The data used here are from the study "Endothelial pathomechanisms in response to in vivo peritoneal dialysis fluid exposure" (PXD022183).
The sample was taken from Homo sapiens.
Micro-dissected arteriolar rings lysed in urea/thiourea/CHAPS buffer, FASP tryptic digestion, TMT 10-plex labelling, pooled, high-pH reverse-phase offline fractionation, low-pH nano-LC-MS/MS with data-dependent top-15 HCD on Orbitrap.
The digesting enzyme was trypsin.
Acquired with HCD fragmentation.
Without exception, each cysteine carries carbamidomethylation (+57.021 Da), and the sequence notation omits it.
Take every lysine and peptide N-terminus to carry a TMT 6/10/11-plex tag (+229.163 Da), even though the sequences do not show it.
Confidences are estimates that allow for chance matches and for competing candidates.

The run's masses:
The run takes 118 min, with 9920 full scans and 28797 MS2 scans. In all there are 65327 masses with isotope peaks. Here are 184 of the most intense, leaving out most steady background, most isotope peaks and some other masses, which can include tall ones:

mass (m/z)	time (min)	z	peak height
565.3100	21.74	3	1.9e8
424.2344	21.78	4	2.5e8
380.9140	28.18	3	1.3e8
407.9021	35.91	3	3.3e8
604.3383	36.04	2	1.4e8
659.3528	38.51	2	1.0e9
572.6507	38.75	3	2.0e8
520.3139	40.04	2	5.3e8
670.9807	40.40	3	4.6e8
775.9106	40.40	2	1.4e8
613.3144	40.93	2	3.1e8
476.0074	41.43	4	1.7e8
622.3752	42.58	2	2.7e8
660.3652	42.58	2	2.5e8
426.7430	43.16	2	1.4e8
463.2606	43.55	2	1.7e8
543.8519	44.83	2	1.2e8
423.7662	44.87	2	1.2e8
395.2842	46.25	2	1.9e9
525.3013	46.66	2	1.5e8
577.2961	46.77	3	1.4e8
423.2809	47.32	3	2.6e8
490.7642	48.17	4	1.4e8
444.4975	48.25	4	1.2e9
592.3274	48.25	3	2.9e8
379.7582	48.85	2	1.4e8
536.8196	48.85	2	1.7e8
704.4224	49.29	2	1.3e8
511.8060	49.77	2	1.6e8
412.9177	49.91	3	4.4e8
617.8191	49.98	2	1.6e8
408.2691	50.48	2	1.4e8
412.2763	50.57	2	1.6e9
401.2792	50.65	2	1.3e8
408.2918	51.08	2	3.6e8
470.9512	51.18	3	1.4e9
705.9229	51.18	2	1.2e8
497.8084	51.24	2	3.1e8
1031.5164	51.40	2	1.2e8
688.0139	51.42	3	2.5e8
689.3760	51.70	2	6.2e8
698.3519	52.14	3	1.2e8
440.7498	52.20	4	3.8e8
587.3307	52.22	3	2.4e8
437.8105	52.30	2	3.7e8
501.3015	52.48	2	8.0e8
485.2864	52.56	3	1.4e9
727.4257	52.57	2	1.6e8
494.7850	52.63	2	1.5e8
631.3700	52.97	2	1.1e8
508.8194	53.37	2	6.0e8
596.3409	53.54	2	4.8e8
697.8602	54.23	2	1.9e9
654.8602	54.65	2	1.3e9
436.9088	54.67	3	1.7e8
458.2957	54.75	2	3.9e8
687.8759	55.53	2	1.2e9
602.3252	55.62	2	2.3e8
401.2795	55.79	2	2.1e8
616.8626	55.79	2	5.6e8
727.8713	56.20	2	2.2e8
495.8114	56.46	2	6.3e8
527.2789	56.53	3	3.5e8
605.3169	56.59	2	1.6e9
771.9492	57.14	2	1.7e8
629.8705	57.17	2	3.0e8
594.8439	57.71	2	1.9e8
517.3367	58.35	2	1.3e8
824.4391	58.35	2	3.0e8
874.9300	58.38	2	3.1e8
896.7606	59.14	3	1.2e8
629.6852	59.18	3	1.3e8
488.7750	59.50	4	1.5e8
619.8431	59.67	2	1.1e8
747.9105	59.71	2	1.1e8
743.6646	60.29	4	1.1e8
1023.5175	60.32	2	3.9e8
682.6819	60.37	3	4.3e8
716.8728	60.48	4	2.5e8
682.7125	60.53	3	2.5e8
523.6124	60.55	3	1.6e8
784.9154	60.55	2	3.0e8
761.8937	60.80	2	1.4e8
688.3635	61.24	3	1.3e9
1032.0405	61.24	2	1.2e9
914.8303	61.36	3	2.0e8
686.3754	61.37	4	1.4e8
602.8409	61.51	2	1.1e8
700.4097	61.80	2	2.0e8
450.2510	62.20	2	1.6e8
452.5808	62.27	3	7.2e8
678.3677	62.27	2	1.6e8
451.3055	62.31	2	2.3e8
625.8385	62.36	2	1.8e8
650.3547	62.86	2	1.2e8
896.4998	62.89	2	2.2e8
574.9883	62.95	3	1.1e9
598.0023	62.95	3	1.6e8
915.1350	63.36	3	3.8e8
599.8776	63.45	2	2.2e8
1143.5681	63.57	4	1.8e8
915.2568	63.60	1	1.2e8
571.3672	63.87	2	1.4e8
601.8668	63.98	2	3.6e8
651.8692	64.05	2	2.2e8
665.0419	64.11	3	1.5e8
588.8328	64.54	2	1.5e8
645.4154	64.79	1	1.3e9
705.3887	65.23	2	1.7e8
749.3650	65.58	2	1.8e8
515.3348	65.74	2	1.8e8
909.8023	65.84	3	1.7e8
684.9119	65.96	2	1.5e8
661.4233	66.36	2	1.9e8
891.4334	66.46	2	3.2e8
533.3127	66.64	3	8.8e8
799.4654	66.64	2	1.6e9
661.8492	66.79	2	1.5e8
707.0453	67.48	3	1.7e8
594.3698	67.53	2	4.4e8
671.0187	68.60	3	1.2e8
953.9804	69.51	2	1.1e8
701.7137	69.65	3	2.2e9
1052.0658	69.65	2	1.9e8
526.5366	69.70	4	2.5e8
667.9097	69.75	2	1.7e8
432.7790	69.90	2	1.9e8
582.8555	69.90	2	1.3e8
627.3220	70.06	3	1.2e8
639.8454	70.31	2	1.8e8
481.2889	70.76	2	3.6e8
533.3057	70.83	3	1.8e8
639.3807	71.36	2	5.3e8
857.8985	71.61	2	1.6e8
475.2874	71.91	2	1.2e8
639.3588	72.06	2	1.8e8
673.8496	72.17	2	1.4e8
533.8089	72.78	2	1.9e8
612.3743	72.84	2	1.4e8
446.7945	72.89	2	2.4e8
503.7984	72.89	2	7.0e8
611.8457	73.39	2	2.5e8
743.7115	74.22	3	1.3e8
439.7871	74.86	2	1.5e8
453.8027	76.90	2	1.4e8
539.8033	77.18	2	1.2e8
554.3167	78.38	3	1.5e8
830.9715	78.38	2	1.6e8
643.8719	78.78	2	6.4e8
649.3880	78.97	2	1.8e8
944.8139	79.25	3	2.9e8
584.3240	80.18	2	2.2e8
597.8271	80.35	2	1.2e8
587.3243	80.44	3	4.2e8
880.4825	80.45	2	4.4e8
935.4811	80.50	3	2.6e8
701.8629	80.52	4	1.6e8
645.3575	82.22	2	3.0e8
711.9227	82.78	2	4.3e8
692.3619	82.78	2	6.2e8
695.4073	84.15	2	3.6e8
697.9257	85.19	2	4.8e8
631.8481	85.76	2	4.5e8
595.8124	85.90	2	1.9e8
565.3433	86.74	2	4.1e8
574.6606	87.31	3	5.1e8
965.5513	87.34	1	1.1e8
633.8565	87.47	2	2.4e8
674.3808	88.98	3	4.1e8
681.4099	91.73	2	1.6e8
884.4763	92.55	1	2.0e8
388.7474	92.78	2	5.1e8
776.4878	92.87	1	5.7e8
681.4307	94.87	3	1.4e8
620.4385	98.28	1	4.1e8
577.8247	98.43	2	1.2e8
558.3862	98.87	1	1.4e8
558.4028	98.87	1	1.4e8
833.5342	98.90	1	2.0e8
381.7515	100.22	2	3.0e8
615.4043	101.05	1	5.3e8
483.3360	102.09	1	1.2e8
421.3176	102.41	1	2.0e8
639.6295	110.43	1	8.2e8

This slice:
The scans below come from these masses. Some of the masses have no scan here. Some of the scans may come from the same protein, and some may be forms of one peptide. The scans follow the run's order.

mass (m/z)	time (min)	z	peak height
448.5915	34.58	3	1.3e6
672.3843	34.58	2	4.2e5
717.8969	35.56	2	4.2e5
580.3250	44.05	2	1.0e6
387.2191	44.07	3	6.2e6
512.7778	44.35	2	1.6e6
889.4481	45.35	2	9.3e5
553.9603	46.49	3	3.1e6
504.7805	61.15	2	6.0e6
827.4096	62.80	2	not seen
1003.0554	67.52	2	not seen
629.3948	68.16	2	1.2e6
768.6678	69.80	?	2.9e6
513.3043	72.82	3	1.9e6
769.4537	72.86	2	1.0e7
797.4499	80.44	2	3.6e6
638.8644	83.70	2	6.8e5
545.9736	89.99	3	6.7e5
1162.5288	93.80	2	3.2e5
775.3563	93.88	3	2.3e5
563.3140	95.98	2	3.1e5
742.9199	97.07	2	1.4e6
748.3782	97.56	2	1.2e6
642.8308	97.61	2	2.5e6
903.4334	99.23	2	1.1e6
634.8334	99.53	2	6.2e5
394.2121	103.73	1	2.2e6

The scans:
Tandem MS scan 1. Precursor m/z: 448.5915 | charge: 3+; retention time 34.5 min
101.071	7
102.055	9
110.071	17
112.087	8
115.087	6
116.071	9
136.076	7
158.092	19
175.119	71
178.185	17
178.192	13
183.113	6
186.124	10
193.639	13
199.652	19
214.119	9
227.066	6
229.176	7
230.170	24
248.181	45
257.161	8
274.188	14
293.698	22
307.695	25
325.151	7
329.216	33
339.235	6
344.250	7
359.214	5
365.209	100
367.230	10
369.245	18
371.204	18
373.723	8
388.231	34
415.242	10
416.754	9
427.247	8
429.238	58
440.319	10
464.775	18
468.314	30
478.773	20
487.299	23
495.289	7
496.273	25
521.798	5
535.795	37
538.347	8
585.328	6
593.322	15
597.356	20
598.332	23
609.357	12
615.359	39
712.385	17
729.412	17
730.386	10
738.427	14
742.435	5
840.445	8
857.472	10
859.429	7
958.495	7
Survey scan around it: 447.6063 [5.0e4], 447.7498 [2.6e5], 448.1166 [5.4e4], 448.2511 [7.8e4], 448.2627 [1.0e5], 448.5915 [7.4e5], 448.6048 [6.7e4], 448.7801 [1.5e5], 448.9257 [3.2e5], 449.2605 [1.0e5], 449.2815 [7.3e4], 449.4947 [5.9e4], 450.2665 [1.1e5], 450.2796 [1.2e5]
ID: RVEDQVNVR
Confidence in the match: very strong
Source protein: Spectrin beta chain, erythrocytic (SPTB, P11277)
Fragment matches: 175.119 -> y1, 274.188 -> y2, 388.231 -> y3, 487.299 -> y4, 615.359 -> y5, 730.386 -> y6, 859.429 -> y7, 958.495 -> y8, 193.639 -> b1++, 307.695 -> b3++, 729.412 -> b4, 365.209 -> b4++, 857.472 -> b5, 429.238 -> b5++, 478.773 -> b6++, 535.795 -> b7++, 585.328 -> b8++, 158.092 -> y1-NH3, 257.161 -> y2-NH3, 371.204 -> y3-NH3, 598.332 -> y5-NH3, 468.314 -> b2-NH3, 597.356 -> b3-NH3, 712.385 -> b4-NH3, 840.445 -> b5-NH3, 186.124 -> int VN-CO, 214.119 -> int VN, 101.071 -> Imm-Q, 102.055 -> Imm-E, 112.087 -> Imm-R-NH3, 230.170 -> intact tag

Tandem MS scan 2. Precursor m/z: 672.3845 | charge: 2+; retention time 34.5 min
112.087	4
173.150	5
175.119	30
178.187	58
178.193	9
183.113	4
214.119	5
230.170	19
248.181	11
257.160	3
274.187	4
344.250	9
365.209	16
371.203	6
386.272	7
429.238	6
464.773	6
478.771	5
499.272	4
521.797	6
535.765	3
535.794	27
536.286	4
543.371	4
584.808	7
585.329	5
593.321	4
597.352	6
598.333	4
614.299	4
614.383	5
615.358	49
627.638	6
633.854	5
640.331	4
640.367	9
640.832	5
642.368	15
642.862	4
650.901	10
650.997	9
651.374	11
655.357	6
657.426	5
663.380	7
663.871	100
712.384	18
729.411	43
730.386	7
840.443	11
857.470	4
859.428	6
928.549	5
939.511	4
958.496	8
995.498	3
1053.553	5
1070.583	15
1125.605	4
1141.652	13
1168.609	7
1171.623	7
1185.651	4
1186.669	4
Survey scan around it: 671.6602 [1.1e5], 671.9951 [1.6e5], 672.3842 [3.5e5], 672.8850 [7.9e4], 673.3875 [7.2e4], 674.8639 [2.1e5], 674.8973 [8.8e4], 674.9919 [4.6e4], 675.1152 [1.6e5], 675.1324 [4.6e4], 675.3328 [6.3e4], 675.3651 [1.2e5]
The same neutral mass as scan 1, at another charge and at about the same time. Shared peaks include scan 1's b7++, b8++, y1, y2, y5, y6, y7 and y8.
ID: RVEDQVNVR
Confidence in the match: very strong
Source protein: Spectrin beta chain, erythrocytic (SPTB, P11277)
Fragment matches: 175.119 -> y1, 274.187 -> y2, 615.358 -> y5, 730.386 -> y6, 859.428 -> y7, 958.496 -> y8, 386.272 -> b1, 614.383 -> b3, 729.411 -> b4, 365.209 -> b4++, 857.470 -> b5, 429.238 -> b5++, 478.771 -> b6++, 1070.583 -> b7, 535.794 -> b7++, 585.329 -> b8++, 257.160 -> y2-NH3, 371.203 -> y3-NH3, 598.333 -> y5-NH3, 597.352 -> b3-NH3, 712.384 -> b4-NH3, 840.443 -> b5-NH3, 939.511 -> b6-NH3, 1053.553 -> b7-NH3, 663.380 -> p-H2O++, 663.871 -> p-NH3++, 214.119 -> int VN, 112.087 -> Imm-R-NH3, 230.170 -> intact tag

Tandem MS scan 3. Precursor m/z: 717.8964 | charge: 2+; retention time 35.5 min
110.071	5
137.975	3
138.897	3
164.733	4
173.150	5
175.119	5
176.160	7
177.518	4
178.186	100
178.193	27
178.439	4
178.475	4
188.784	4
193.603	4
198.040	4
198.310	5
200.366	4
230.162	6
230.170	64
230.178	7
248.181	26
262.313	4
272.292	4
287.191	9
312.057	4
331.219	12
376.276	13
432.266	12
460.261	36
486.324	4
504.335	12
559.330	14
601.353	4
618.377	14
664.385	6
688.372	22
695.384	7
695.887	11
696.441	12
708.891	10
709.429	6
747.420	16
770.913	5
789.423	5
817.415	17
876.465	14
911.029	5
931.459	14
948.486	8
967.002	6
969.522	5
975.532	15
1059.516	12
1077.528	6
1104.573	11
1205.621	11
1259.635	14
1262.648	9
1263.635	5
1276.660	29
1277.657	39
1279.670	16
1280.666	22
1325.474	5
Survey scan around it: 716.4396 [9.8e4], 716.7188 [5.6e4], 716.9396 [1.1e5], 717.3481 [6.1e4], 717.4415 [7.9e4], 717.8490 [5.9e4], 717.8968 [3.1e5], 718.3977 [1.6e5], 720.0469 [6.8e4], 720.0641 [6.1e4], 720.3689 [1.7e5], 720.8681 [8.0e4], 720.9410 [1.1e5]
ID: TEVEENQK
Confidence in the match: very strong
Source protein: UDP-glucose:glycoprotein glucosyltransferase 1 (UGGT1, Q9NYU2)
Fragment matches: 376.276 -> y1, 504.335 -> y2, 618.377 -> y3, 747.420 -> y4, 876.465 -> y5, 975.532 -> y6, 1104.573 -> y7, 331.219 -> b1, 460.261 -> b2, 559.330 -> b3, 688.372 -> b4, 817.415 -> b5, 931.459 -> b6, 1059.516 -> b7, 486.324 -> y2-H2O, 601.353 -> y3-NH3, 432.266 -> a2, 789.423 -> a5, 708.891 -> p-H2O++, 230.170 -> intact tag

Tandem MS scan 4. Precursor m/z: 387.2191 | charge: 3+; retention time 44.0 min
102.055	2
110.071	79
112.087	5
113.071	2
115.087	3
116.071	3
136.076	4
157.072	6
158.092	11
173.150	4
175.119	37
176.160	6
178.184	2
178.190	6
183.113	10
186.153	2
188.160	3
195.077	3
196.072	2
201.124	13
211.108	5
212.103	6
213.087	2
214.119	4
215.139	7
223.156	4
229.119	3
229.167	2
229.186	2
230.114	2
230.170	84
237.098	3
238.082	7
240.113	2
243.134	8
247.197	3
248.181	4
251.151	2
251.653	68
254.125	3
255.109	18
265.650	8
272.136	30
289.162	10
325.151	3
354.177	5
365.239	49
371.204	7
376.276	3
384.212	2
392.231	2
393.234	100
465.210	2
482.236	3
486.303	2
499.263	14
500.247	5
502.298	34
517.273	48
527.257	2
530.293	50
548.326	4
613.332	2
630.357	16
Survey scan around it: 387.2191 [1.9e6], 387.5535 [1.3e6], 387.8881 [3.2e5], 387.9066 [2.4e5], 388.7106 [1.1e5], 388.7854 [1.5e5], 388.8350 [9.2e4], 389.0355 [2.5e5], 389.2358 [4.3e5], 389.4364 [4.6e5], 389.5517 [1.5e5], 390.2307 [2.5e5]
ID: YHIEVNR
Confidence in the match: very strong
Source protein: 116 kDa U5 small nuclear ribonucleoprotein component (EFTUD2, Q15029)
Fragment matches: 175.119 -> y1, 289.162 -> y2, 517.273 -> y4, 630.357 -> y5, 384.212 -> y6++, 393.234 -> b1, 530.293 -> b2, 265.650 -> b2++, 158.092 -> y1-NH3, 272.136 -> y2-NH3, 371.204 -> y3-NH3, 499.263 -> y4-H2O, 500.247 -> y4-NH3, 613.332 -> y5-NH3, 365.239 -> a1, 502.298 -> a2, 201.124 -> int EV-CO, 211.108 -> int EV-H2O, 214.119 -> int VN, 215.139 -> int IE-CO, 223.156 -> int HI-CO, 229.119 -> int EV, 243.134 -> int IE, 251.151 -> int HI, 102.055 -> Imm-E, 110.071 -> Imm-H, 112.087 -> Imm-R-NH3, 136.076 -> Imm-Y, 230.170 -> intact tag

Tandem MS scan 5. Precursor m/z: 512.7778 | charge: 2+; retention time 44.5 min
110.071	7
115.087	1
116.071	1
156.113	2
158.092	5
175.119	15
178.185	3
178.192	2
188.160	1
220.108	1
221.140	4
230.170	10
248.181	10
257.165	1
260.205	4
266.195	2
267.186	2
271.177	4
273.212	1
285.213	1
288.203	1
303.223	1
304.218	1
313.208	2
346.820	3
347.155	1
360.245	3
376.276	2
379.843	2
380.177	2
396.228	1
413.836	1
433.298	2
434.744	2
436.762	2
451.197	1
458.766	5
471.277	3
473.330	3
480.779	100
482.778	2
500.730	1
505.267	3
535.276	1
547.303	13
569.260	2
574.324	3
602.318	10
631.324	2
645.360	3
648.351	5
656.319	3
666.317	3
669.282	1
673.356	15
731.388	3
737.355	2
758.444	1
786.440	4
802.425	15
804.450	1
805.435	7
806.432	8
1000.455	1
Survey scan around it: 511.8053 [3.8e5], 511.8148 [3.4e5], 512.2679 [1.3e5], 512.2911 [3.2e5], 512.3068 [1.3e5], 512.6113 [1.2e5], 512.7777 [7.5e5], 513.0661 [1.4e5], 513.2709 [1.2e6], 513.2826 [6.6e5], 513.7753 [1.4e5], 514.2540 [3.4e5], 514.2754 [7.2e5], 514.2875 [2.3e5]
ID: M[Oxidation]TGMALR
Confidence in the match: very strong
Source protein: Mitochondrial dicarboxylate carrier (SLC25A10, Q9UBX3)
Fragment matches: 175.119 -> y1, 288.203 -> y2, 547.303 -> y5, 648.351 -> y6, 535.276 -> b3, 666.317 -> b4, 737.355 -> b5, 158.092 -> y1-NH3, 271.177 -> y2-NH3, 631.324 -> y6-NH3, 471.277 -> b3-CH4SO, 602.318 -> b4-CH4SO, 673.356 -> b5-CH4SO, 786.440 -> b6-CH4SO, 480.779 -> p-CH4SO++, 230.170 -> intact tag

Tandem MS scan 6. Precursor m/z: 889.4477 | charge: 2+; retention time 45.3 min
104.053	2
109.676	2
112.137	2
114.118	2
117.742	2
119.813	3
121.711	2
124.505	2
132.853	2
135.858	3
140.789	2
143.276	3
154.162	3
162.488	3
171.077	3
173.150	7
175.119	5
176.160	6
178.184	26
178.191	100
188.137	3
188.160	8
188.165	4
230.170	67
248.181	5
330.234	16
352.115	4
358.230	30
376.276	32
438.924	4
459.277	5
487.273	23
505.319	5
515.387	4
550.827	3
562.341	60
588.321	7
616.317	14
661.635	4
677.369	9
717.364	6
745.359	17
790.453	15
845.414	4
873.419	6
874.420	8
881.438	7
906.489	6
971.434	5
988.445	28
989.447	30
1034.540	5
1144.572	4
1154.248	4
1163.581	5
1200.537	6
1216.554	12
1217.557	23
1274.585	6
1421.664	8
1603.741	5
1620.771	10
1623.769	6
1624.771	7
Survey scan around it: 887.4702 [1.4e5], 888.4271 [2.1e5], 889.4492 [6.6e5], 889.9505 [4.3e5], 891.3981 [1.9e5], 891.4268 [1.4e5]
ID: QEEEQDLDGEK
Confidence in the match: very strong
Source protein: Matrix-remodeling-associated protein 7 (MXRA7, P84157)
Fragment matches: 376.276 -> y1, 505.319 -> y2, 562.341 -> y3, 677.369 -> y4, 790.453 -> y5, 358.230 -> b1, 487.273 -> b2, 616.317 -> b3, 745.359 -> b4, 873.419 -> b5, 988.445 -> b6, 1216.554 -> b8, 1144.572 -> y8-H2O, 330.234 -> a1, 459.277 -> a2, 588.321 -> a3, 717.364 -> a4, 230.170 -> intact tag, 989.447 -> b6 13C

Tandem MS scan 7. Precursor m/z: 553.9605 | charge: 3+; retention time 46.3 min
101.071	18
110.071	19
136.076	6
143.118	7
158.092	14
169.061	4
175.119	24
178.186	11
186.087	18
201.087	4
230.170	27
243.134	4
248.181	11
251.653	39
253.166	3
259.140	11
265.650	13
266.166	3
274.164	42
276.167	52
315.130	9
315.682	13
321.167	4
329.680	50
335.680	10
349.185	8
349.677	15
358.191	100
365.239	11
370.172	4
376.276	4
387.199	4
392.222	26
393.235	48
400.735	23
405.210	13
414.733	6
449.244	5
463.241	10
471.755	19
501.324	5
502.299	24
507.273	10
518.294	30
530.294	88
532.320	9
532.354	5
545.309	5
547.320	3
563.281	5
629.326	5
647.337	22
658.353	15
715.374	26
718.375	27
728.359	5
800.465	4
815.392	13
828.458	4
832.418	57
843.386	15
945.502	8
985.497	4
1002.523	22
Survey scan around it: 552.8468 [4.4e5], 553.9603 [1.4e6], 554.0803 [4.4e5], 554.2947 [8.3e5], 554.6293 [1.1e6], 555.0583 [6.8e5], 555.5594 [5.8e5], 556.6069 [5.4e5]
ID: YHQGINAEIETR
Confidence in the match: very strong
Source protein: Spectrin beta chain, erythrocytic (SPTB, P11277)
Fragment matches: 175.119 -> y1, 276.167 -> y2, 405.210 -> y3, 518.294 -> y4, 647.337 -> y5, 718.375 -> y6, 832.418 -> y7, 945.502 -> y8, 1002.523 -> y9, 393.235 -> b1, 530.294 -> b2, 265.650 -> b2++, 658.353 -> b3, 329.680 -> b3++, 715.374 -> b4, 358.191 -> b4++, 828.458 -> b5, 414.733 -> b5++, 471.755 -> b6++, 507.273 -> b7++, 158.092 -> y1-NH3, 259.140 -> y2-NH3, 387.199 -> y3-H2O, 629.326 -> y5-H2O, 815.392 -> y7-NH3, 985.497 -> y9-NH3, 321.167 -> b3-NH3++, 349.185 -> b4-H2O++, 349.677 -> b4-NH3++, 463.241 -> b6-NH3++, 563.281 -> b8-NH3++, 365.239 -> a1, 502.299 -> a2, 800.465 -> a5, 186.087 -> int QG, 201.087 -> int AE, 243.134 -> int EI, 315.130 -> int NAE, 101.071 -> Imm-Q, 110.071 -> Imm-H, 136.076 -> Imm-Y, 230.170 -> intact tag

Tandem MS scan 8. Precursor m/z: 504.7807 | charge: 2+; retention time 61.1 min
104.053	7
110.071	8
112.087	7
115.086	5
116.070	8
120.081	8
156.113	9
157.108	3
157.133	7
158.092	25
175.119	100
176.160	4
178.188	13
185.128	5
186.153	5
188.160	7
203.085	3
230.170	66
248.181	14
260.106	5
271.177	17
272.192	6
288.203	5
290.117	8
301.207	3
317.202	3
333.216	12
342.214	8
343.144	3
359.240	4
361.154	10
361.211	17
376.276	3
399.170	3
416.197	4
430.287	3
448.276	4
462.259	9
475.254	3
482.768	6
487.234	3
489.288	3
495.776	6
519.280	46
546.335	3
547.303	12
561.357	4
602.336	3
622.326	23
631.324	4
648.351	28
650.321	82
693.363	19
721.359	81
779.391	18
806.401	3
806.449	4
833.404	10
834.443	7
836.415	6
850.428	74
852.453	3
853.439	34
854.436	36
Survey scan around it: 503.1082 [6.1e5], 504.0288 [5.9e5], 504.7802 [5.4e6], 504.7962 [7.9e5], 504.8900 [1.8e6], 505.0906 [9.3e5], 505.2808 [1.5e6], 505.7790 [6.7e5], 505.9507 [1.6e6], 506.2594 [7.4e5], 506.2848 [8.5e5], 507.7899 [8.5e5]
Relative to scan 5, the neutral mass is about 15.99 Da lighter. Shared peaks include scan 5's y1, y2, y5 and y6. Shifted by that mass: scan 5's b3 to 519.280, b4 to 650.321, b5 to 721.359.
ID: MTGMALR
Confidence in the match: very strong
Source protein: Mitochondrial dicarboxylate carrier (SLC25A10, Q9UBX3)
Fragment matches: 175.119 -> y1, 288.203 -> y2, 359.240 -> y3, 547.303 -> y5, 648.351 -> y6, 361.211 -> b1, 462.259 -> b2, 519.280 -> b3, 650.321 -> b4, 721.359 -> b5, 834.443 -> b6, 157.108 -> y1-H2O, 158.092 -> y1-NH3, 271.177 -> y2-NH3, 342.214 -> y3-NH3, 631.324 -> y6-NH3, 333.216 -> a1, 622.326 -> a4, 693.363 -> a5, 806.449 -> a6, 495.776 -> p-H2O++, 157.133 -> int AL-CO, 185.128 -> int AL, 203.085 -> int MA, 260.106 -> int GMA, 290.117 -> int TGM, 361.154 -> int TGMA, 104.053 -> Imm-M, 112.087 -> Imm-R-NH3, 230.170 -> intact tag

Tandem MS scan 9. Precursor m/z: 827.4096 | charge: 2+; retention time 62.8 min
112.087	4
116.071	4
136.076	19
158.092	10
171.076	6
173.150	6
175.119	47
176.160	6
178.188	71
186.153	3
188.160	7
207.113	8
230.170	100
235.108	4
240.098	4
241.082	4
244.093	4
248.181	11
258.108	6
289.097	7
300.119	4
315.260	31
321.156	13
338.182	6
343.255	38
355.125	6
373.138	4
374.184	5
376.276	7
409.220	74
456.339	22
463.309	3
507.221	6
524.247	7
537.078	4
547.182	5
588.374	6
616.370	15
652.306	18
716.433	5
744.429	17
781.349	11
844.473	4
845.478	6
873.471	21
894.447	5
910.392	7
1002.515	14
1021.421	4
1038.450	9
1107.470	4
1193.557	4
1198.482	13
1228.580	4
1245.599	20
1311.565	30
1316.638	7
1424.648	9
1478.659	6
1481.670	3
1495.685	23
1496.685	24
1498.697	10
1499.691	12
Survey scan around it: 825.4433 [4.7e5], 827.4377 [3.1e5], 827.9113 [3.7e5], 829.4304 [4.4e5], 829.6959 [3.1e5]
ID: ILCQEEQDAYR
Confidence in the match: very strong
Source protein: Lys-63-specific deubiquitinase BRCC36 (BRCC3, P46736)
Fragment matches: 175.119 -> y1, 338.182 -> y2, 409.220 -> y3, 524.247 -> y4, 652.306 -> y5, 781.349 -> y6, 910.392 -> y7, 1038.450 -> y8, 1198.482 -> y9, 1311.565 -> y10, 343.255 -> b1, 456.339 -> b2, 616.370 -> b3, 744.429 -> b4, 873.471 -> b5, 1002.515 -> b6, 1245.599 -> b8, 1316.638 -> b9, 158.092 -> y1-NH3, 321.156 -> y2-NH3, 507.221 -> y4-NH3, 1021.421 -> y8-NH3, 1228.580 -> b8-NH3, 315.260 -> a1, 588.374 -> a3, 716.433 -> a4, 845.478 -> a5, 207.113 -> int AY-CO, 235.108 -> int AY, 240.098 -> int QE-H2O, 244.093 -> int QD, 258.108 -> int QE, 289.097 -> int CQ, 355.125 -> int EQD-H2O, 373.138 -> int EQD, 547.182 -> int CQEE, 112.087 -> Imm-R-NH3, 136.076 -> Imm-Y, 230.170 -> intact tag

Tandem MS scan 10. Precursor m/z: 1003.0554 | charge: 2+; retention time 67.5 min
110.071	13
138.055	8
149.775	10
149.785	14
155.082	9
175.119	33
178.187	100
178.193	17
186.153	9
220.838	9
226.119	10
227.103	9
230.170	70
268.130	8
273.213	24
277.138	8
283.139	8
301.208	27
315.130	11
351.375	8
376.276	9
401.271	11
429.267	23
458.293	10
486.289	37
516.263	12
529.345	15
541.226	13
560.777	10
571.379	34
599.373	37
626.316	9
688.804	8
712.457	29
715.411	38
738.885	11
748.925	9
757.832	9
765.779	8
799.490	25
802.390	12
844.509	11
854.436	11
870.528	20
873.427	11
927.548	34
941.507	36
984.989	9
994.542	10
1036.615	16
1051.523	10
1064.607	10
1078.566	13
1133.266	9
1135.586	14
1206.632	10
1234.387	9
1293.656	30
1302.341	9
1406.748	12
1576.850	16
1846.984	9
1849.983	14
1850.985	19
ID: AQGLLSAGHPEGEQIIR
Confidence in the match: very strong
Source protein: Spectrin beta chain, erythrocytic (SPTB, P11277)
Fragment matches: 175.119 -> y1, 529.345 -> y4, 715.411 -> y6, 941.507 -> y8, 1078.566 -> y9, 1135.586 -> y10, 1206.632 -> y11, 1293.656 -> y12, 1406.748 -> y13, 1576.850 -> y15, 301.208 -> b1, 429.267 -> b2, 486.289 -> b3, 599.373 -> b4, 712.457 -> b5, 799.490 -> b6, 870.528 -> b7, 927.548 -> b8, 1064.607 -> b9, 738.885 -> b13++, 273.213 -> a1, 401.271 -> a2, 458.293 -> a3, 571.379 -> a4, 1036.615 -> a9, 994.542 -> p-NH3++, 227.103 -> int PE, 315.130 -> int GEQ, 541.226 -> int PEGEQ, 110.071 -> Imm-H, 230.170 -> intact tag

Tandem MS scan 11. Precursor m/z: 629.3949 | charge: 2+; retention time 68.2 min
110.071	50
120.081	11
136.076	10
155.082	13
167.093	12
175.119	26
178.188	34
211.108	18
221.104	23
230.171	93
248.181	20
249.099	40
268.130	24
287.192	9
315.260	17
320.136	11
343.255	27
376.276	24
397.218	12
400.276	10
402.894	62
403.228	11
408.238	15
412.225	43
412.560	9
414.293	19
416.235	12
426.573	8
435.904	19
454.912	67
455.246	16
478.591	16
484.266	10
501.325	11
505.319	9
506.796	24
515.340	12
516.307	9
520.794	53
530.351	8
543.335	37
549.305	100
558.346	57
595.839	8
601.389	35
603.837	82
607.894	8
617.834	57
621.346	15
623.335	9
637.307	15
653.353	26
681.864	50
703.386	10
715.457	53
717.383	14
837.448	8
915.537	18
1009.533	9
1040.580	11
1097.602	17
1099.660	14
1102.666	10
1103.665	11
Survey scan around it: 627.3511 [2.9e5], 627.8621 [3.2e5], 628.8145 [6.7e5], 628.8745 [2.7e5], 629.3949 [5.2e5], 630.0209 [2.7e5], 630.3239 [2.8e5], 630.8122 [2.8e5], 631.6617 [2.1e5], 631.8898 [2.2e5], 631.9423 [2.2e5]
ID: IAEPLEK
Confidence in the match: very weak
Source protein: 116 kDa U5 small nuclear ribonucleoprotein component (EFTUD2, Q15029), if the peptide is right
Fragment matches: 376.276 -> y1, 505.319 -> y2, 715.457 -> y4, 915.537 -> y6, 343.255 -> b1, 414.293 -> b2, 543.335 -> b3, 315.260 -> a1, 515.340 -> a3, 230.171 -> intact tag

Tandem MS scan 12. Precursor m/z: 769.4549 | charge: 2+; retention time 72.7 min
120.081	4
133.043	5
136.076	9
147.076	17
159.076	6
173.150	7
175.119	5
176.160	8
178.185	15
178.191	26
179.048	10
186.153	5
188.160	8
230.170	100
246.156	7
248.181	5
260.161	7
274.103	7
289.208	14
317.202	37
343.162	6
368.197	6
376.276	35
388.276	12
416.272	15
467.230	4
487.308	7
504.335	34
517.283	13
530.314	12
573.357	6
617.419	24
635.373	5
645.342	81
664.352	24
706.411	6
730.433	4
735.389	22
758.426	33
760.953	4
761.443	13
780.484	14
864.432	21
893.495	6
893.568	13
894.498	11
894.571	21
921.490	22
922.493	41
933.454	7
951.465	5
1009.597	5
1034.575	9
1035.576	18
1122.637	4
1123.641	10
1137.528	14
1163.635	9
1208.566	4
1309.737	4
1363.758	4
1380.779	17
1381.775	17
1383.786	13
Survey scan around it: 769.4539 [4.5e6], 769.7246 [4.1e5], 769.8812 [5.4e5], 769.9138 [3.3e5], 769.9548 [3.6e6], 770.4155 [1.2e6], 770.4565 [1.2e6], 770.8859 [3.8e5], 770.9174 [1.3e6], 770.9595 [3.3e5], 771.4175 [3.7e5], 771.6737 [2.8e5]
ID: SVNDLYIQK
Confidence in the match: very strong
Source protein: Heparin cofactor 2 (SERPIND1, P05546)
Fragment matches: 376.276 -> y1, 504.335 -> y2, 617.419 -> y3, 780.484 -> y4, 893.568 -> y5, 1122.637 -> y7, 317.202 -> b1, 416.272 -> b2, 530.314 -> b3, 645.342 -> b4, 758.426 -> b5, 921.490 -> b6, 1034.575 -> b7, 487.308 -> y2-NH3, 289.208 -> a1, 388.276 -> a2, 730.433 -> a5, 893.495 -> a6, 343.162 -> int NDL, 136.076 -> Imm-Y, 230.170 -> intact tag

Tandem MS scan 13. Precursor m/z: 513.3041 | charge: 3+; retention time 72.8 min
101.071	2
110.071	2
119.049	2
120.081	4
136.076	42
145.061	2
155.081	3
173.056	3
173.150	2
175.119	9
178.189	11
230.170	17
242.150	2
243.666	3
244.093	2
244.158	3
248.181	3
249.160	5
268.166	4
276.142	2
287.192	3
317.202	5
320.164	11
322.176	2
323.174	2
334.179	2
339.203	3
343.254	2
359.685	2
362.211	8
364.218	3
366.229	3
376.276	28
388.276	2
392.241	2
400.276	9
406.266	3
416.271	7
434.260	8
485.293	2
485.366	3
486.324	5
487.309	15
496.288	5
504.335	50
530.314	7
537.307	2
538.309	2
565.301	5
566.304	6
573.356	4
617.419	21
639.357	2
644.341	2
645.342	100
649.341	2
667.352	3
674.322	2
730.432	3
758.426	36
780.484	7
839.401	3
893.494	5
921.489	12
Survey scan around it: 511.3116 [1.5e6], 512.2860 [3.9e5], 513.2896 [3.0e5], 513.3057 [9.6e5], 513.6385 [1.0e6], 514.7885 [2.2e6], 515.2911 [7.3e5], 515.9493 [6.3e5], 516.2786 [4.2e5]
The same neutral mass as scan 12, in a different charge state and at about the same time. Shared peaks include scan 12's b3, b4, b5, b6, y1, y2, y3 and y4.
ID: SVNDLYIQK
Confidence in the match: very strong
Source protein: Heparin cofactor 2 (SERPIND1, P05546)
Fragment matches: 376.276 -> y1, 504.335 -> y2, 617.419 -> y3, 780.484 -> y4, 317.202 -> b1, 416.271 -> b2, 530.314 -> b3, 645.342 -> b4, 758.426 -> b5, 921.489 -> b6, 486.324 -> y2-H2O, 487.309 -> y2-NH3, 244.158 -> y2-NH3++, 496.288 -> y6-NH3++, 388.276 -> a2, 730.432 -> a5, 893.494 -> a6, 242.150 -> int IQ, 101.071 -> Imm-Q, 136.076 -> Imm-Y, 230.170 -> intact tag

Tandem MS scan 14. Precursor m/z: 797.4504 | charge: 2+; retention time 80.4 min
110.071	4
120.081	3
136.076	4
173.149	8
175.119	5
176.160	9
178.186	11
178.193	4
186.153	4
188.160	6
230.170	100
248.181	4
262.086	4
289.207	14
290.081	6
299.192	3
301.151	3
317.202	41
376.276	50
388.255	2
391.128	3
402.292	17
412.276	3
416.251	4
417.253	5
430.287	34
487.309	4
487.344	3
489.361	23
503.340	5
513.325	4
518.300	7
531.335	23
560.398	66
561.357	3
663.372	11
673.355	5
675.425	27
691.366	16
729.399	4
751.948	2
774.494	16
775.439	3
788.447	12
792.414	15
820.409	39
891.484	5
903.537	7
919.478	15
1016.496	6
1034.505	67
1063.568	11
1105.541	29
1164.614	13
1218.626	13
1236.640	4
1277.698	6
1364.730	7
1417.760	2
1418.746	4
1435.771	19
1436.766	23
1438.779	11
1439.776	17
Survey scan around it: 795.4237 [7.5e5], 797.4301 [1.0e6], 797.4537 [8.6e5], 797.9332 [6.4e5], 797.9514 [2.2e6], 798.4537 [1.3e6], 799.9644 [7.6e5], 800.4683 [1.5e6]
ID: VTNM[Oxidation]EVALDK
Confidence in the match: weak
Alternatives: VTNM[Oxidation]EVADLK [very weak]
Source protein: Coiled-coil domain-containing protein 158 (CCDC158, Q5M9N0), if the peptide is right
Fragment matches, assuming the first: 376.276 -> y1, 675.425 -> y4, 774.494 -> y5, 903.537 -> y6, 1164.614 -> y8, 430.287 -> b2, 691.366 -> b4, 820.409 -> b5, 919.478 -> b6, 1218.626 -> b9, 412.276 -> b2-H2O, 673.355 -> b4-H2O, 402.292 -> a2, 663.372 -> a4, 792.414 -> a5, 891.484 -> a6, 788.447 -> p-H2O++, 391.128 -> int NM[Oxidation]E, 230.170 -> intact tag

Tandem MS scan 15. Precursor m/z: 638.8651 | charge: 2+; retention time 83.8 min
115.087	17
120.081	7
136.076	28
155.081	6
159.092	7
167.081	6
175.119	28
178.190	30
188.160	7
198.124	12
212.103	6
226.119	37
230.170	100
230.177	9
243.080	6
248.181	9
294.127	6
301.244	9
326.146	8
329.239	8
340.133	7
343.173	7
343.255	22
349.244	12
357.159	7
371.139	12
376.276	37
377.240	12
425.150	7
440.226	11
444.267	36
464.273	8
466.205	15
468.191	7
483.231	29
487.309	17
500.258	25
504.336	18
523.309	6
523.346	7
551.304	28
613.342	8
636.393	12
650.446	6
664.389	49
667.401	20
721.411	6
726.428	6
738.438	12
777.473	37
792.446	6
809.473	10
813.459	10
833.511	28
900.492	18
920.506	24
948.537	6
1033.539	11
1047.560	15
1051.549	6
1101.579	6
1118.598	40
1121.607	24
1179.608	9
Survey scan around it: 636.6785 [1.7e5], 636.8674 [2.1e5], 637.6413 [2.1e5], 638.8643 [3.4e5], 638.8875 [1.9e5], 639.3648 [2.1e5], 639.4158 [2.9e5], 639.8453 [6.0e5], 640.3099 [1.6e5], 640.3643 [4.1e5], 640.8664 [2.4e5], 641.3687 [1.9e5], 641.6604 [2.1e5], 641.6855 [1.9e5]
ID: FSSLLPGGNR
Confidence in the match: very strong
Source protein: Snurportin-1 (SNUPN, O95149)
Fragment matches: 175.119 -> y1, 500.258 -> y5, 613.342 -> y6, 726.428 -> y7, 813.459 -> y8, 900.492 -> y9, 377.240 -> b1, 464.273 -> b2, 551.304 -> b3, 664.389 -> b4, 777.473 -> b5, 483.231 -> y5-NH3, 349.244 -> a1, 523.309 -> a3, 636.393 -> a4, 212.103 -> int PGG, 326.146 -> int PGGN, 120.081 -> Imm-F, 230.170 -> intact tag

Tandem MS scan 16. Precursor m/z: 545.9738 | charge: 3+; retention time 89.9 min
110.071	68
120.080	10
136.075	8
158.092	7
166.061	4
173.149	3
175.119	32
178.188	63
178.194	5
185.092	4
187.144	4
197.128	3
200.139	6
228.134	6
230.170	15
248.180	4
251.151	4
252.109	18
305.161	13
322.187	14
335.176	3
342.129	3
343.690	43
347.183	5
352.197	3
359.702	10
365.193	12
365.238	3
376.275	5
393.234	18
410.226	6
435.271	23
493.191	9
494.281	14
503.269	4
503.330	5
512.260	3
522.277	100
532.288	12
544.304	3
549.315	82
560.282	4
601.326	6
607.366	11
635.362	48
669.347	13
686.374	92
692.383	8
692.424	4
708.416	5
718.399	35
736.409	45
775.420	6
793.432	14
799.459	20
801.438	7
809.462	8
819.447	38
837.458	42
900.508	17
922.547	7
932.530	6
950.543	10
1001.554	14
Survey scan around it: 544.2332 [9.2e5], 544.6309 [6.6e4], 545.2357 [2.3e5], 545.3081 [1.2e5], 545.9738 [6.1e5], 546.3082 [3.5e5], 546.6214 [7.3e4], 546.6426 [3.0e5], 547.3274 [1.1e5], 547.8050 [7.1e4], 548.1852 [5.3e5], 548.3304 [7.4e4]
ID: YEITTIHNLFR
Confidence in the match: very strong
Source protein: Heparin cofactor 2 (SERPIND1, P05546)
Fragment matches: 175.119 -> y1, 322.187 -> y2, 435.271 -> y3, 549.315 -> y4, 686.374 -> y5, 343.690 -> y5++, 799.459 -> y6, 900.508 -> y7, 1001.554 -> y8, 393.234 -> b1, 522.277 -> b2, 635.362 -> b3, 736.409 -> b4, 837.458 -> b5, 950.543 -> b6, 544.304 -> b7++, 601.326 -> b8++, 158.092 -> y1-NH3, 305.161 -> y2-NH3, 532.288 -> y4-NH3, 669.347 -> y5-NH3, 335.176 -> y5-NH3++, 718.399 -> b4-H2O, 819.447 -> b5-H2O, 932.530 -> b6-H2O, 365.238 -> a1, 494.281 -> a2, 607.366 -> a3, 708.416 -> a4, 809.462 -> a5, 922.547 -> a6, 200.139 -> int NL-CO, 228.134 -> int NL, 251.151 -> int IH, 252.109 -> int HN, 352.197 -> int TIH, 365.193 -> int IHN, 512.260 -> int HNLF, 110.071 -> Imm-H, 120.080 -> Imm-F, 136.075 -> Imm-Y, 230.170 -> intact tag

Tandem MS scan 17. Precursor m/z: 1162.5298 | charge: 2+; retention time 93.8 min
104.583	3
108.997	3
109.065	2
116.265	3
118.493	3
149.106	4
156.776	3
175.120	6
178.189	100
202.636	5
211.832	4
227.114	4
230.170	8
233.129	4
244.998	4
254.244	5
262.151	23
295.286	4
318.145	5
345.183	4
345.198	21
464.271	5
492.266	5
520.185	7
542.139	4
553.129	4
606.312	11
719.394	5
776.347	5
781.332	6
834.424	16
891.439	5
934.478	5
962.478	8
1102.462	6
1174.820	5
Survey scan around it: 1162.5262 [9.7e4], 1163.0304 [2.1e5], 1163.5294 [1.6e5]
ID: DFNLDGAPYGYTPFCDSR
Confidence in the match: very strong
Source protein: UDP-glucose:glycoprotein glucosyltransferase 1 (UGGT1, Q9NYU2)
Fragment matches: 175.120 -> y1, 262.151 -> y2, 781.332 -> y6, 1102.462 -> y9, 345.198 -> b1, 492.266 -> b2, 606.312 -> b3, 719.394 -> b4, 834.424 -> b5, 891.439 -> b6, 962.478 -> b7, 520.185 -> y4-NH3, 464.271 -> a2, 318.145 -> int PYG, 230.170 -> intact tag

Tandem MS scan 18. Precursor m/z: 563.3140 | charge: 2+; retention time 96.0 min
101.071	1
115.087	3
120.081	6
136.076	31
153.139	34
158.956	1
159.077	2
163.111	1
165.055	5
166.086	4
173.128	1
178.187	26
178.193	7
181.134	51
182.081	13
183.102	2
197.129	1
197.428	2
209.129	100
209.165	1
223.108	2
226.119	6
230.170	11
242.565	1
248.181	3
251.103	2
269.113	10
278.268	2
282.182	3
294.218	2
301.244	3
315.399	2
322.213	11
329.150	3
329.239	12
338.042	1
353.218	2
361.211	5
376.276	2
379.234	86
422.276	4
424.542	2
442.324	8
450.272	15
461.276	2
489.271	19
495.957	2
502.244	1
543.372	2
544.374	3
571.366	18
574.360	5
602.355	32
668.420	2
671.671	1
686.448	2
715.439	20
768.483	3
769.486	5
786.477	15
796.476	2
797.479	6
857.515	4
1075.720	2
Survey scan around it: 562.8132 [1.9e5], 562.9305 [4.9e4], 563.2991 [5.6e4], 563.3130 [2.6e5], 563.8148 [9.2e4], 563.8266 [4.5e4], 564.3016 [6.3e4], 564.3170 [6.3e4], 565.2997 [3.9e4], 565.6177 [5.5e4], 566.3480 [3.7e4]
ID: MQLLAASY
Confidence in the match: very strong
Source protein: Spectrin beta chain, erythrocytic (SPTB, P11277)
Fragment matches: 182.081 -> y1, 269.113 -> y2, 361.211 -> b1, 489.271 -> b2, 602.355 -> b3, 715.439 -> b4, 786.477 -> b5, 857.515 -> b6, 251.103 -> y2-H2O, 461.276 -> a2, 574.360 -> a3, 101.071 -> Imm-Q, 136.076 -> Imm-Y, 230.170 -> intact tag

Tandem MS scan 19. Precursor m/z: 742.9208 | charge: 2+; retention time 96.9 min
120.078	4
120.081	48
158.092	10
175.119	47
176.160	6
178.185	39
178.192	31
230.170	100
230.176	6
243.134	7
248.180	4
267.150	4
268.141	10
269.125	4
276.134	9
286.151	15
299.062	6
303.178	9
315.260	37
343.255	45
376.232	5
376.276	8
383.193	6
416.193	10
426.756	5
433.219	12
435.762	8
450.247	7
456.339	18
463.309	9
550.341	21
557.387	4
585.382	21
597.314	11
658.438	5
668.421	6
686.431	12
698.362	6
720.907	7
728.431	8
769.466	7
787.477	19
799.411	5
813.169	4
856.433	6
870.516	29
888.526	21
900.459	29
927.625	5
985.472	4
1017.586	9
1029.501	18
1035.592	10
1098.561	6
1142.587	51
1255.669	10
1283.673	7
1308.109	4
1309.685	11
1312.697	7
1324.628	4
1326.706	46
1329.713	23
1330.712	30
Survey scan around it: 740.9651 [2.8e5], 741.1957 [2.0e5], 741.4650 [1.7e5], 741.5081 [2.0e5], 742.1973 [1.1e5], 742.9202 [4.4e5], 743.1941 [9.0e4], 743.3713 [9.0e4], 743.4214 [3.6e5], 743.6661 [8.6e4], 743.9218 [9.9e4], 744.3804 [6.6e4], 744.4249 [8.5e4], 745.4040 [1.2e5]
ID: ILETTTFFQR
Confidence in the match: very strong
Source protein: UDP-glucose:glycoprotein glucosyltransferase 1 (UGGT1, Q9NYU2)
Fragment matches: 175.119 -> y1, 303.178 -> y2, 450.247 -> y3, 597.314 -> y4, 698.362 -> y5, 799.411 -> y6, 900.459 -> y7, 1029.501 -> y8, 1142.587 -> y9, 343.255 -> b1, 456.339 -> b2, 585.382 -> b3, 686.431 -> b4, 787.477 -> b5, 888.526 -> b6, 1035.592 -> b7, 158.092 -> y1-NH3, 286.151 -> y2-NH3, 433.219 -> y3-NH3, 668.421 -> b4-H2O, 769.466 -> b5-H2O, 870.516 -> b6-H2O, 1017.586 -> b7-H2O, 315.260 -> a1, 557.387 -> a3, 658.438 -> a4, 243.134 -> int LE, 276.134 -> int FQ, 120.081 -> Imm-F, 230.170 -> intact tag

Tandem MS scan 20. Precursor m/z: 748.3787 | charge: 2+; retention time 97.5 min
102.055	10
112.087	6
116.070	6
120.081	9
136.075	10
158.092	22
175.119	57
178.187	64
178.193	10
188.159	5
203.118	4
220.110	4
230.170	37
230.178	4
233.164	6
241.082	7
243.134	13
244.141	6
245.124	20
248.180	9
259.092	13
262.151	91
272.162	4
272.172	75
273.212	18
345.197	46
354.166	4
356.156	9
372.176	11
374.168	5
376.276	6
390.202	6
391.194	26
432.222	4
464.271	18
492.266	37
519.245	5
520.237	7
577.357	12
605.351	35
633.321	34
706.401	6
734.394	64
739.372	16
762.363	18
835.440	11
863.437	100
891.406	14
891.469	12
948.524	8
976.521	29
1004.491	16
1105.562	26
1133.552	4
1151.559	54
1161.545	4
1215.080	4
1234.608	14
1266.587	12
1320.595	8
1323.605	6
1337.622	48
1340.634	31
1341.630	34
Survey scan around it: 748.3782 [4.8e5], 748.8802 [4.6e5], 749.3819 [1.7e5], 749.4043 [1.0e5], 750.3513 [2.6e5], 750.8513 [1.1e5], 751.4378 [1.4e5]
ID: DFLEELEESR
Confidence in the match: very strong
Source protein: Spectrin beta chain, erythrocytic (SPTB, P11277)
Fragment matches: 175.119 -> y1, 262.151 -> y2, 391.194 -> y3, 520.237 -> y4, 633.321 -> y5, 762.363 -> y6, 891.406 -> y7, 1004.491 -> y8, 1151.559 -> y9, 345.197 -> b1, 492.266 -> b2, 605.351 -> b3, 734.394 -> b4, 863.437 -> b5, 976.521 -> b6, 1105.562 -> b7, 1234.608 -> b8, 158.092 -> y1-NH3, 244.141 -> y2-H2O, 245.124 -> y2-NH3, 374.168 -> y3-NH3, 1133.552 -> y9-H2O, 464.271 -> a2, 577.357 -> a3, 706.401 -> a4, 835.440 -> a5, 948.524 -> a6, 739.372 -> p-H2O++, 241.082 -> int EE-H2O, 243.134 -> int LE, 259.092 -> int EE, 354.166 -> int LEE-H2O, 372.176 -> int LEE, 390.202 -> int FLE, 519.245 -> int FLEE, 102.055 -> Imm-E, 112.087 -> Imm-R-NH3, 120.081 -> Imm-F, 230.170 -> intact tag

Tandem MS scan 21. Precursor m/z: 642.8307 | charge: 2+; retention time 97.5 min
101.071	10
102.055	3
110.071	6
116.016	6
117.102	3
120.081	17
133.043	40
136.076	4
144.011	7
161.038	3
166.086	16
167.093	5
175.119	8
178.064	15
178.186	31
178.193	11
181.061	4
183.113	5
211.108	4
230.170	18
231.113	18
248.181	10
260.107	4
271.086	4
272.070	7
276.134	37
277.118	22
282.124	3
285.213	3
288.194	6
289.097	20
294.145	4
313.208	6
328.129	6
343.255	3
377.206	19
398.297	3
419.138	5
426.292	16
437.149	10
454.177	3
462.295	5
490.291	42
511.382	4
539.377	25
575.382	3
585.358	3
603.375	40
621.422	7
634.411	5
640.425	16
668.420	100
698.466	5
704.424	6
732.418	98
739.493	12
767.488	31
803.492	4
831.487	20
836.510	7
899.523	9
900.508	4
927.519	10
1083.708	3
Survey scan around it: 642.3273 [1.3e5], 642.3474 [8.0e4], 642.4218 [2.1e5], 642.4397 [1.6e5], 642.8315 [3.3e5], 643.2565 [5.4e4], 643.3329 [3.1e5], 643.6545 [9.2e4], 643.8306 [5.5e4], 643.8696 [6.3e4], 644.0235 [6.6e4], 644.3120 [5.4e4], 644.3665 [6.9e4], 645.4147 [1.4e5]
ID: M[Oxidation]LLEVCQF
Confidence in the match: very strong
Source protein: Spectrin beta chain, erythrocytic (SPTB, P11277)
Fragment matches: 166.086 -> y1, 294.145 -> y2, 454.177 -> y3, 377.206 -> b1, 490.291 -> b2, 603.375 -> b3, 732.418 -> b4, 831.487 -> b5, 276.134 -> y2-H2O, 277.118 -> y2-NH3, 437.149 -> y3-NH3, 426.292 -> b2-CH4SO, 539.377 -> b3-CH4SO, 668.420 -> b4-CH4SO, 767.488 -> b5-CH4SO, 927.519 -> b6-CH4SO, 462.295 -> a2, 575.382 -> a3, 704.424 -> a4, 803.492 -> a5, 101.071 -> Imm-Q, 102.055 -> Imm-E, 120.081 -> Imm-F, 133.043 -> Imm-C(cam), 230.170 -> intact tag

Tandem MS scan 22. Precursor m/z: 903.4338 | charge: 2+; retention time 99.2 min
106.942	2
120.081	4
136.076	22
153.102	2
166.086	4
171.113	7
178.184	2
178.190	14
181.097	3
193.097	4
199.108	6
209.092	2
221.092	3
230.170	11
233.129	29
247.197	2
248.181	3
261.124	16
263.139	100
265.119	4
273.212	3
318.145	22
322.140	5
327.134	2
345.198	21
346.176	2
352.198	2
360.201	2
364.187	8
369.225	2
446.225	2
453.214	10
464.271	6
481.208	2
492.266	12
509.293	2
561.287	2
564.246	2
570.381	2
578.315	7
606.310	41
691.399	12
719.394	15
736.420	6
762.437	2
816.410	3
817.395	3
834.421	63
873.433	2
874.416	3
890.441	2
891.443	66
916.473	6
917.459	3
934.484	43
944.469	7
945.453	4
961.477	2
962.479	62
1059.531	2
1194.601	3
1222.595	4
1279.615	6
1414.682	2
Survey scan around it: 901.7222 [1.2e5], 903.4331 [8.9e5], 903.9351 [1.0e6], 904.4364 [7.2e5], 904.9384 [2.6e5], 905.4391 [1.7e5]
Relative to scan 17, the neutral mass is about 518.19 Da lighter. The peaks in common include scan 17's b1, b2, b3, b4, b5, b6 and b7. Shifted by that mass: scan 17's y6 to 263.139 (y2 here).
ID: DFNLDGAPYGYTPF
Confidence in the match: very strong
Source protein: UDP-glucose:glycoprotein glucosyltransferase 1 (UGGT1, Q9NYU2)
Fragment matches: 166.086 -> y1, 263.139 -> y2, 364.187 -> y3, 345.198 -> b1, 492.266 -> b2, 606.310 -> b3, 719.394 -> b4, 834.421 -> b5, 891.443 -> b6, 962.479 -> b7, 1059.531 -> b8, 1222.595 -> b9, 1279.615 -> b10, 346.176 -> y3-H2O, 816.410 -> b5-H2O, 817.395 -> b5-NH3, 873.433 -> b6-H2O, 874.416 -> b6-NH3, 944.469 -> b7-H2O, 945.453 -> b7-NH3, 464.271 -> a2, 578.315 -> a3, 691.399 -> a4, 934.484 -> a7, 1194.601 -> a9, 171.113 -> int TP-CO, 181.097 -> int TP-H2O, 193.097 -> int YG-CO, 199.108 -> int TP, 221.092 -> int YG, 233.129 -> int PY-CO, 261.124 -> int PY, 265.119 -> int YT, 318.145 -> int PYG, 322.140 -> int GYT, 481.208 -> int PYGY, 120.081 -> Imm-F, 136.076 -> Imm-Y, 230.170 -> intact tag

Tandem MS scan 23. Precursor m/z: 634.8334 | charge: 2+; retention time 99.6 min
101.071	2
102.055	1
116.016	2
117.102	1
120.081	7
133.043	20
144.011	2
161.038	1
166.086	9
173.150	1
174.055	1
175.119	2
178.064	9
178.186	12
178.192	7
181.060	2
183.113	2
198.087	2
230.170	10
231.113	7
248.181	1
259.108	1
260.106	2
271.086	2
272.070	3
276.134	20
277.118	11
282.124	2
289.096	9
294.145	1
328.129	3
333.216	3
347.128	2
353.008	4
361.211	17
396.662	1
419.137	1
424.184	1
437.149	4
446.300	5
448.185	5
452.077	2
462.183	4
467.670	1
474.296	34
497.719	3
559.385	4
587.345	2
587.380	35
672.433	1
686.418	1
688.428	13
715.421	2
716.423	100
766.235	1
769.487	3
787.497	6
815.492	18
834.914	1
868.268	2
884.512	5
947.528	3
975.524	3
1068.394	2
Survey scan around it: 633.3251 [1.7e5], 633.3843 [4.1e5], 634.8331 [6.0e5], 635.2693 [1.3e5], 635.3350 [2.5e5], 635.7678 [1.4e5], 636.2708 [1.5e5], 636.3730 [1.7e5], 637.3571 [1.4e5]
Against scan 21, the neutral mass is about 15.99 Da lighter. The peaks in common include that scan's y1 and y2. Shifted by that mass: scan 21's b1 to 361.211, b2 to 474.296, b3 to 587.380, b4 to 716.423, b5 to 815.492.
ID: MLLEVCQF
Confidence in the match: very strong
Source protein: Spectrin beta chain, erythrocytic (SPTB, P11277)
Fragment matches: 166.086 -> y1, 294.145 -> y2, 361.211 -> b1, 474.296 -> b2, 587.380 -> b3, 716.423 -> b4, 815.492 -> b5, 975.524 -> b6, 276.134 -> y2-H2O, 277.118 -> y2-NH3, 437.149 -> y3-NH3, 333.216 -> a1, 446.300 -> a2, 559.385 -> a3, 688.428 -> a4, 787.497 -> a5, 947.528 -> a6, 260.106 -> int VC, 289.096 -> int CQ, 101.071 -> Imm-Q, 102.055 -> Imm-E, 120.081 -> Imm-F, 133.043 -> Imm-C(cam), 230.170 -> intact tag

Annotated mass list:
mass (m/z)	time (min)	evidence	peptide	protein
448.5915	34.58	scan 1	RVEDQVNVR	SPTB
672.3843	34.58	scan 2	RVEDQVNVR	SPTB
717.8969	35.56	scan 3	TEVEENQK	UGGT1
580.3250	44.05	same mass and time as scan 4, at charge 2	YHIEVNR	EFTUD2
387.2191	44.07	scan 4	YHIEVNR	EFTUD2
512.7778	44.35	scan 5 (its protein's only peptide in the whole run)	M[Oxidation]TGMALR	SLC25A10 (rests on one peptide)
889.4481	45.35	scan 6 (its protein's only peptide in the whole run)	QEEEQDLDGEK	MXRA7 (rests on one peptide)
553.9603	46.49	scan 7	YHQGINAEIETR	SPTB
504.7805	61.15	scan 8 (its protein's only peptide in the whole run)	MTGMALR	SLC25A10 (rests on one peptide)
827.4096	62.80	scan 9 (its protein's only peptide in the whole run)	ILCQEEQDAYR	BRCC3 (rests on one peptide)
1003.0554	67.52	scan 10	AQGLLSAGHPEGEQIIR	SPTB
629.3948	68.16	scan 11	IAEPLEK (only a guess)	EFTUD2, if the peptide is right
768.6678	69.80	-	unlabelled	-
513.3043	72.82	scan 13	SVNDLYIQK	SERPIND1
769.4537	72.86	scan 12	SVNDLYIQK	SERPIND1
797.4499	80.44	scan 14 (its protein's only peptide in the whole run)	VTNM[Oxidation]EVALDK (uncertain)	CCDC158, if the peptide is right (rests on one peptide)
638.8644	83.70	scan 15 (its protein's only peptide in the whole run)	FSSLLPGGNR	SNUPN (rests on one peptide)
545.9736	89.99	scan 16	YEITTIHNLFR	SERPIND1
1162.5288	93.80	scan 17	DFNLDGAPYGYTPFCDSR	UGGT1
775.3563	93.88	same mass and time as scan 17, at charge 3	DFNLDGAPYGYTPFCDSR	UGGT1
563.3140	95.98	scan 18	MQLLAASY	SPTB
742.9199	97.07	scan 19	ILETTTFFQR	UGGT1
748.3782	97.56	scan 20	DFLEELEESR	SPTB
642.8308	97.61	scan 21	M[Oxidation]LLEVCQF	SPTB
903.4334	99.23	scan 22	DFNLDGAPYGYTPF	UGGT1
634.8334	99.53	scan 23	MLLEVCQF	SPTB
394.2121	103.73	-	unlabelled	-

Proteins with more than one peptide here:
- Scans 1, 2, 7, 10, 18, 20, 21 and 23: 6 peptides of Spectrin beta chain, erythrocytic (SPTB, P11277). These scans cover residues 787-796, 1423-1431, 1647-1663, 1790-1797, 1944-1955 and 2007-2014 of its 2137 residues.
- Scans 3, 17, 19 and 22: 4 peptides of UDP-glucose:glycoprotein glucosyltransferase 1 (UGGT1, Q9NYU2). These scans cover residues 371-378, 659-668 and 1372-1389 of its 1555 residues.
- Scans 12, 13 and 16: 2 peptides of Heparin cofactor 2 (SERPIND1, P05546). These scans cover residues 193-203 and 220-228 of its 499 residues.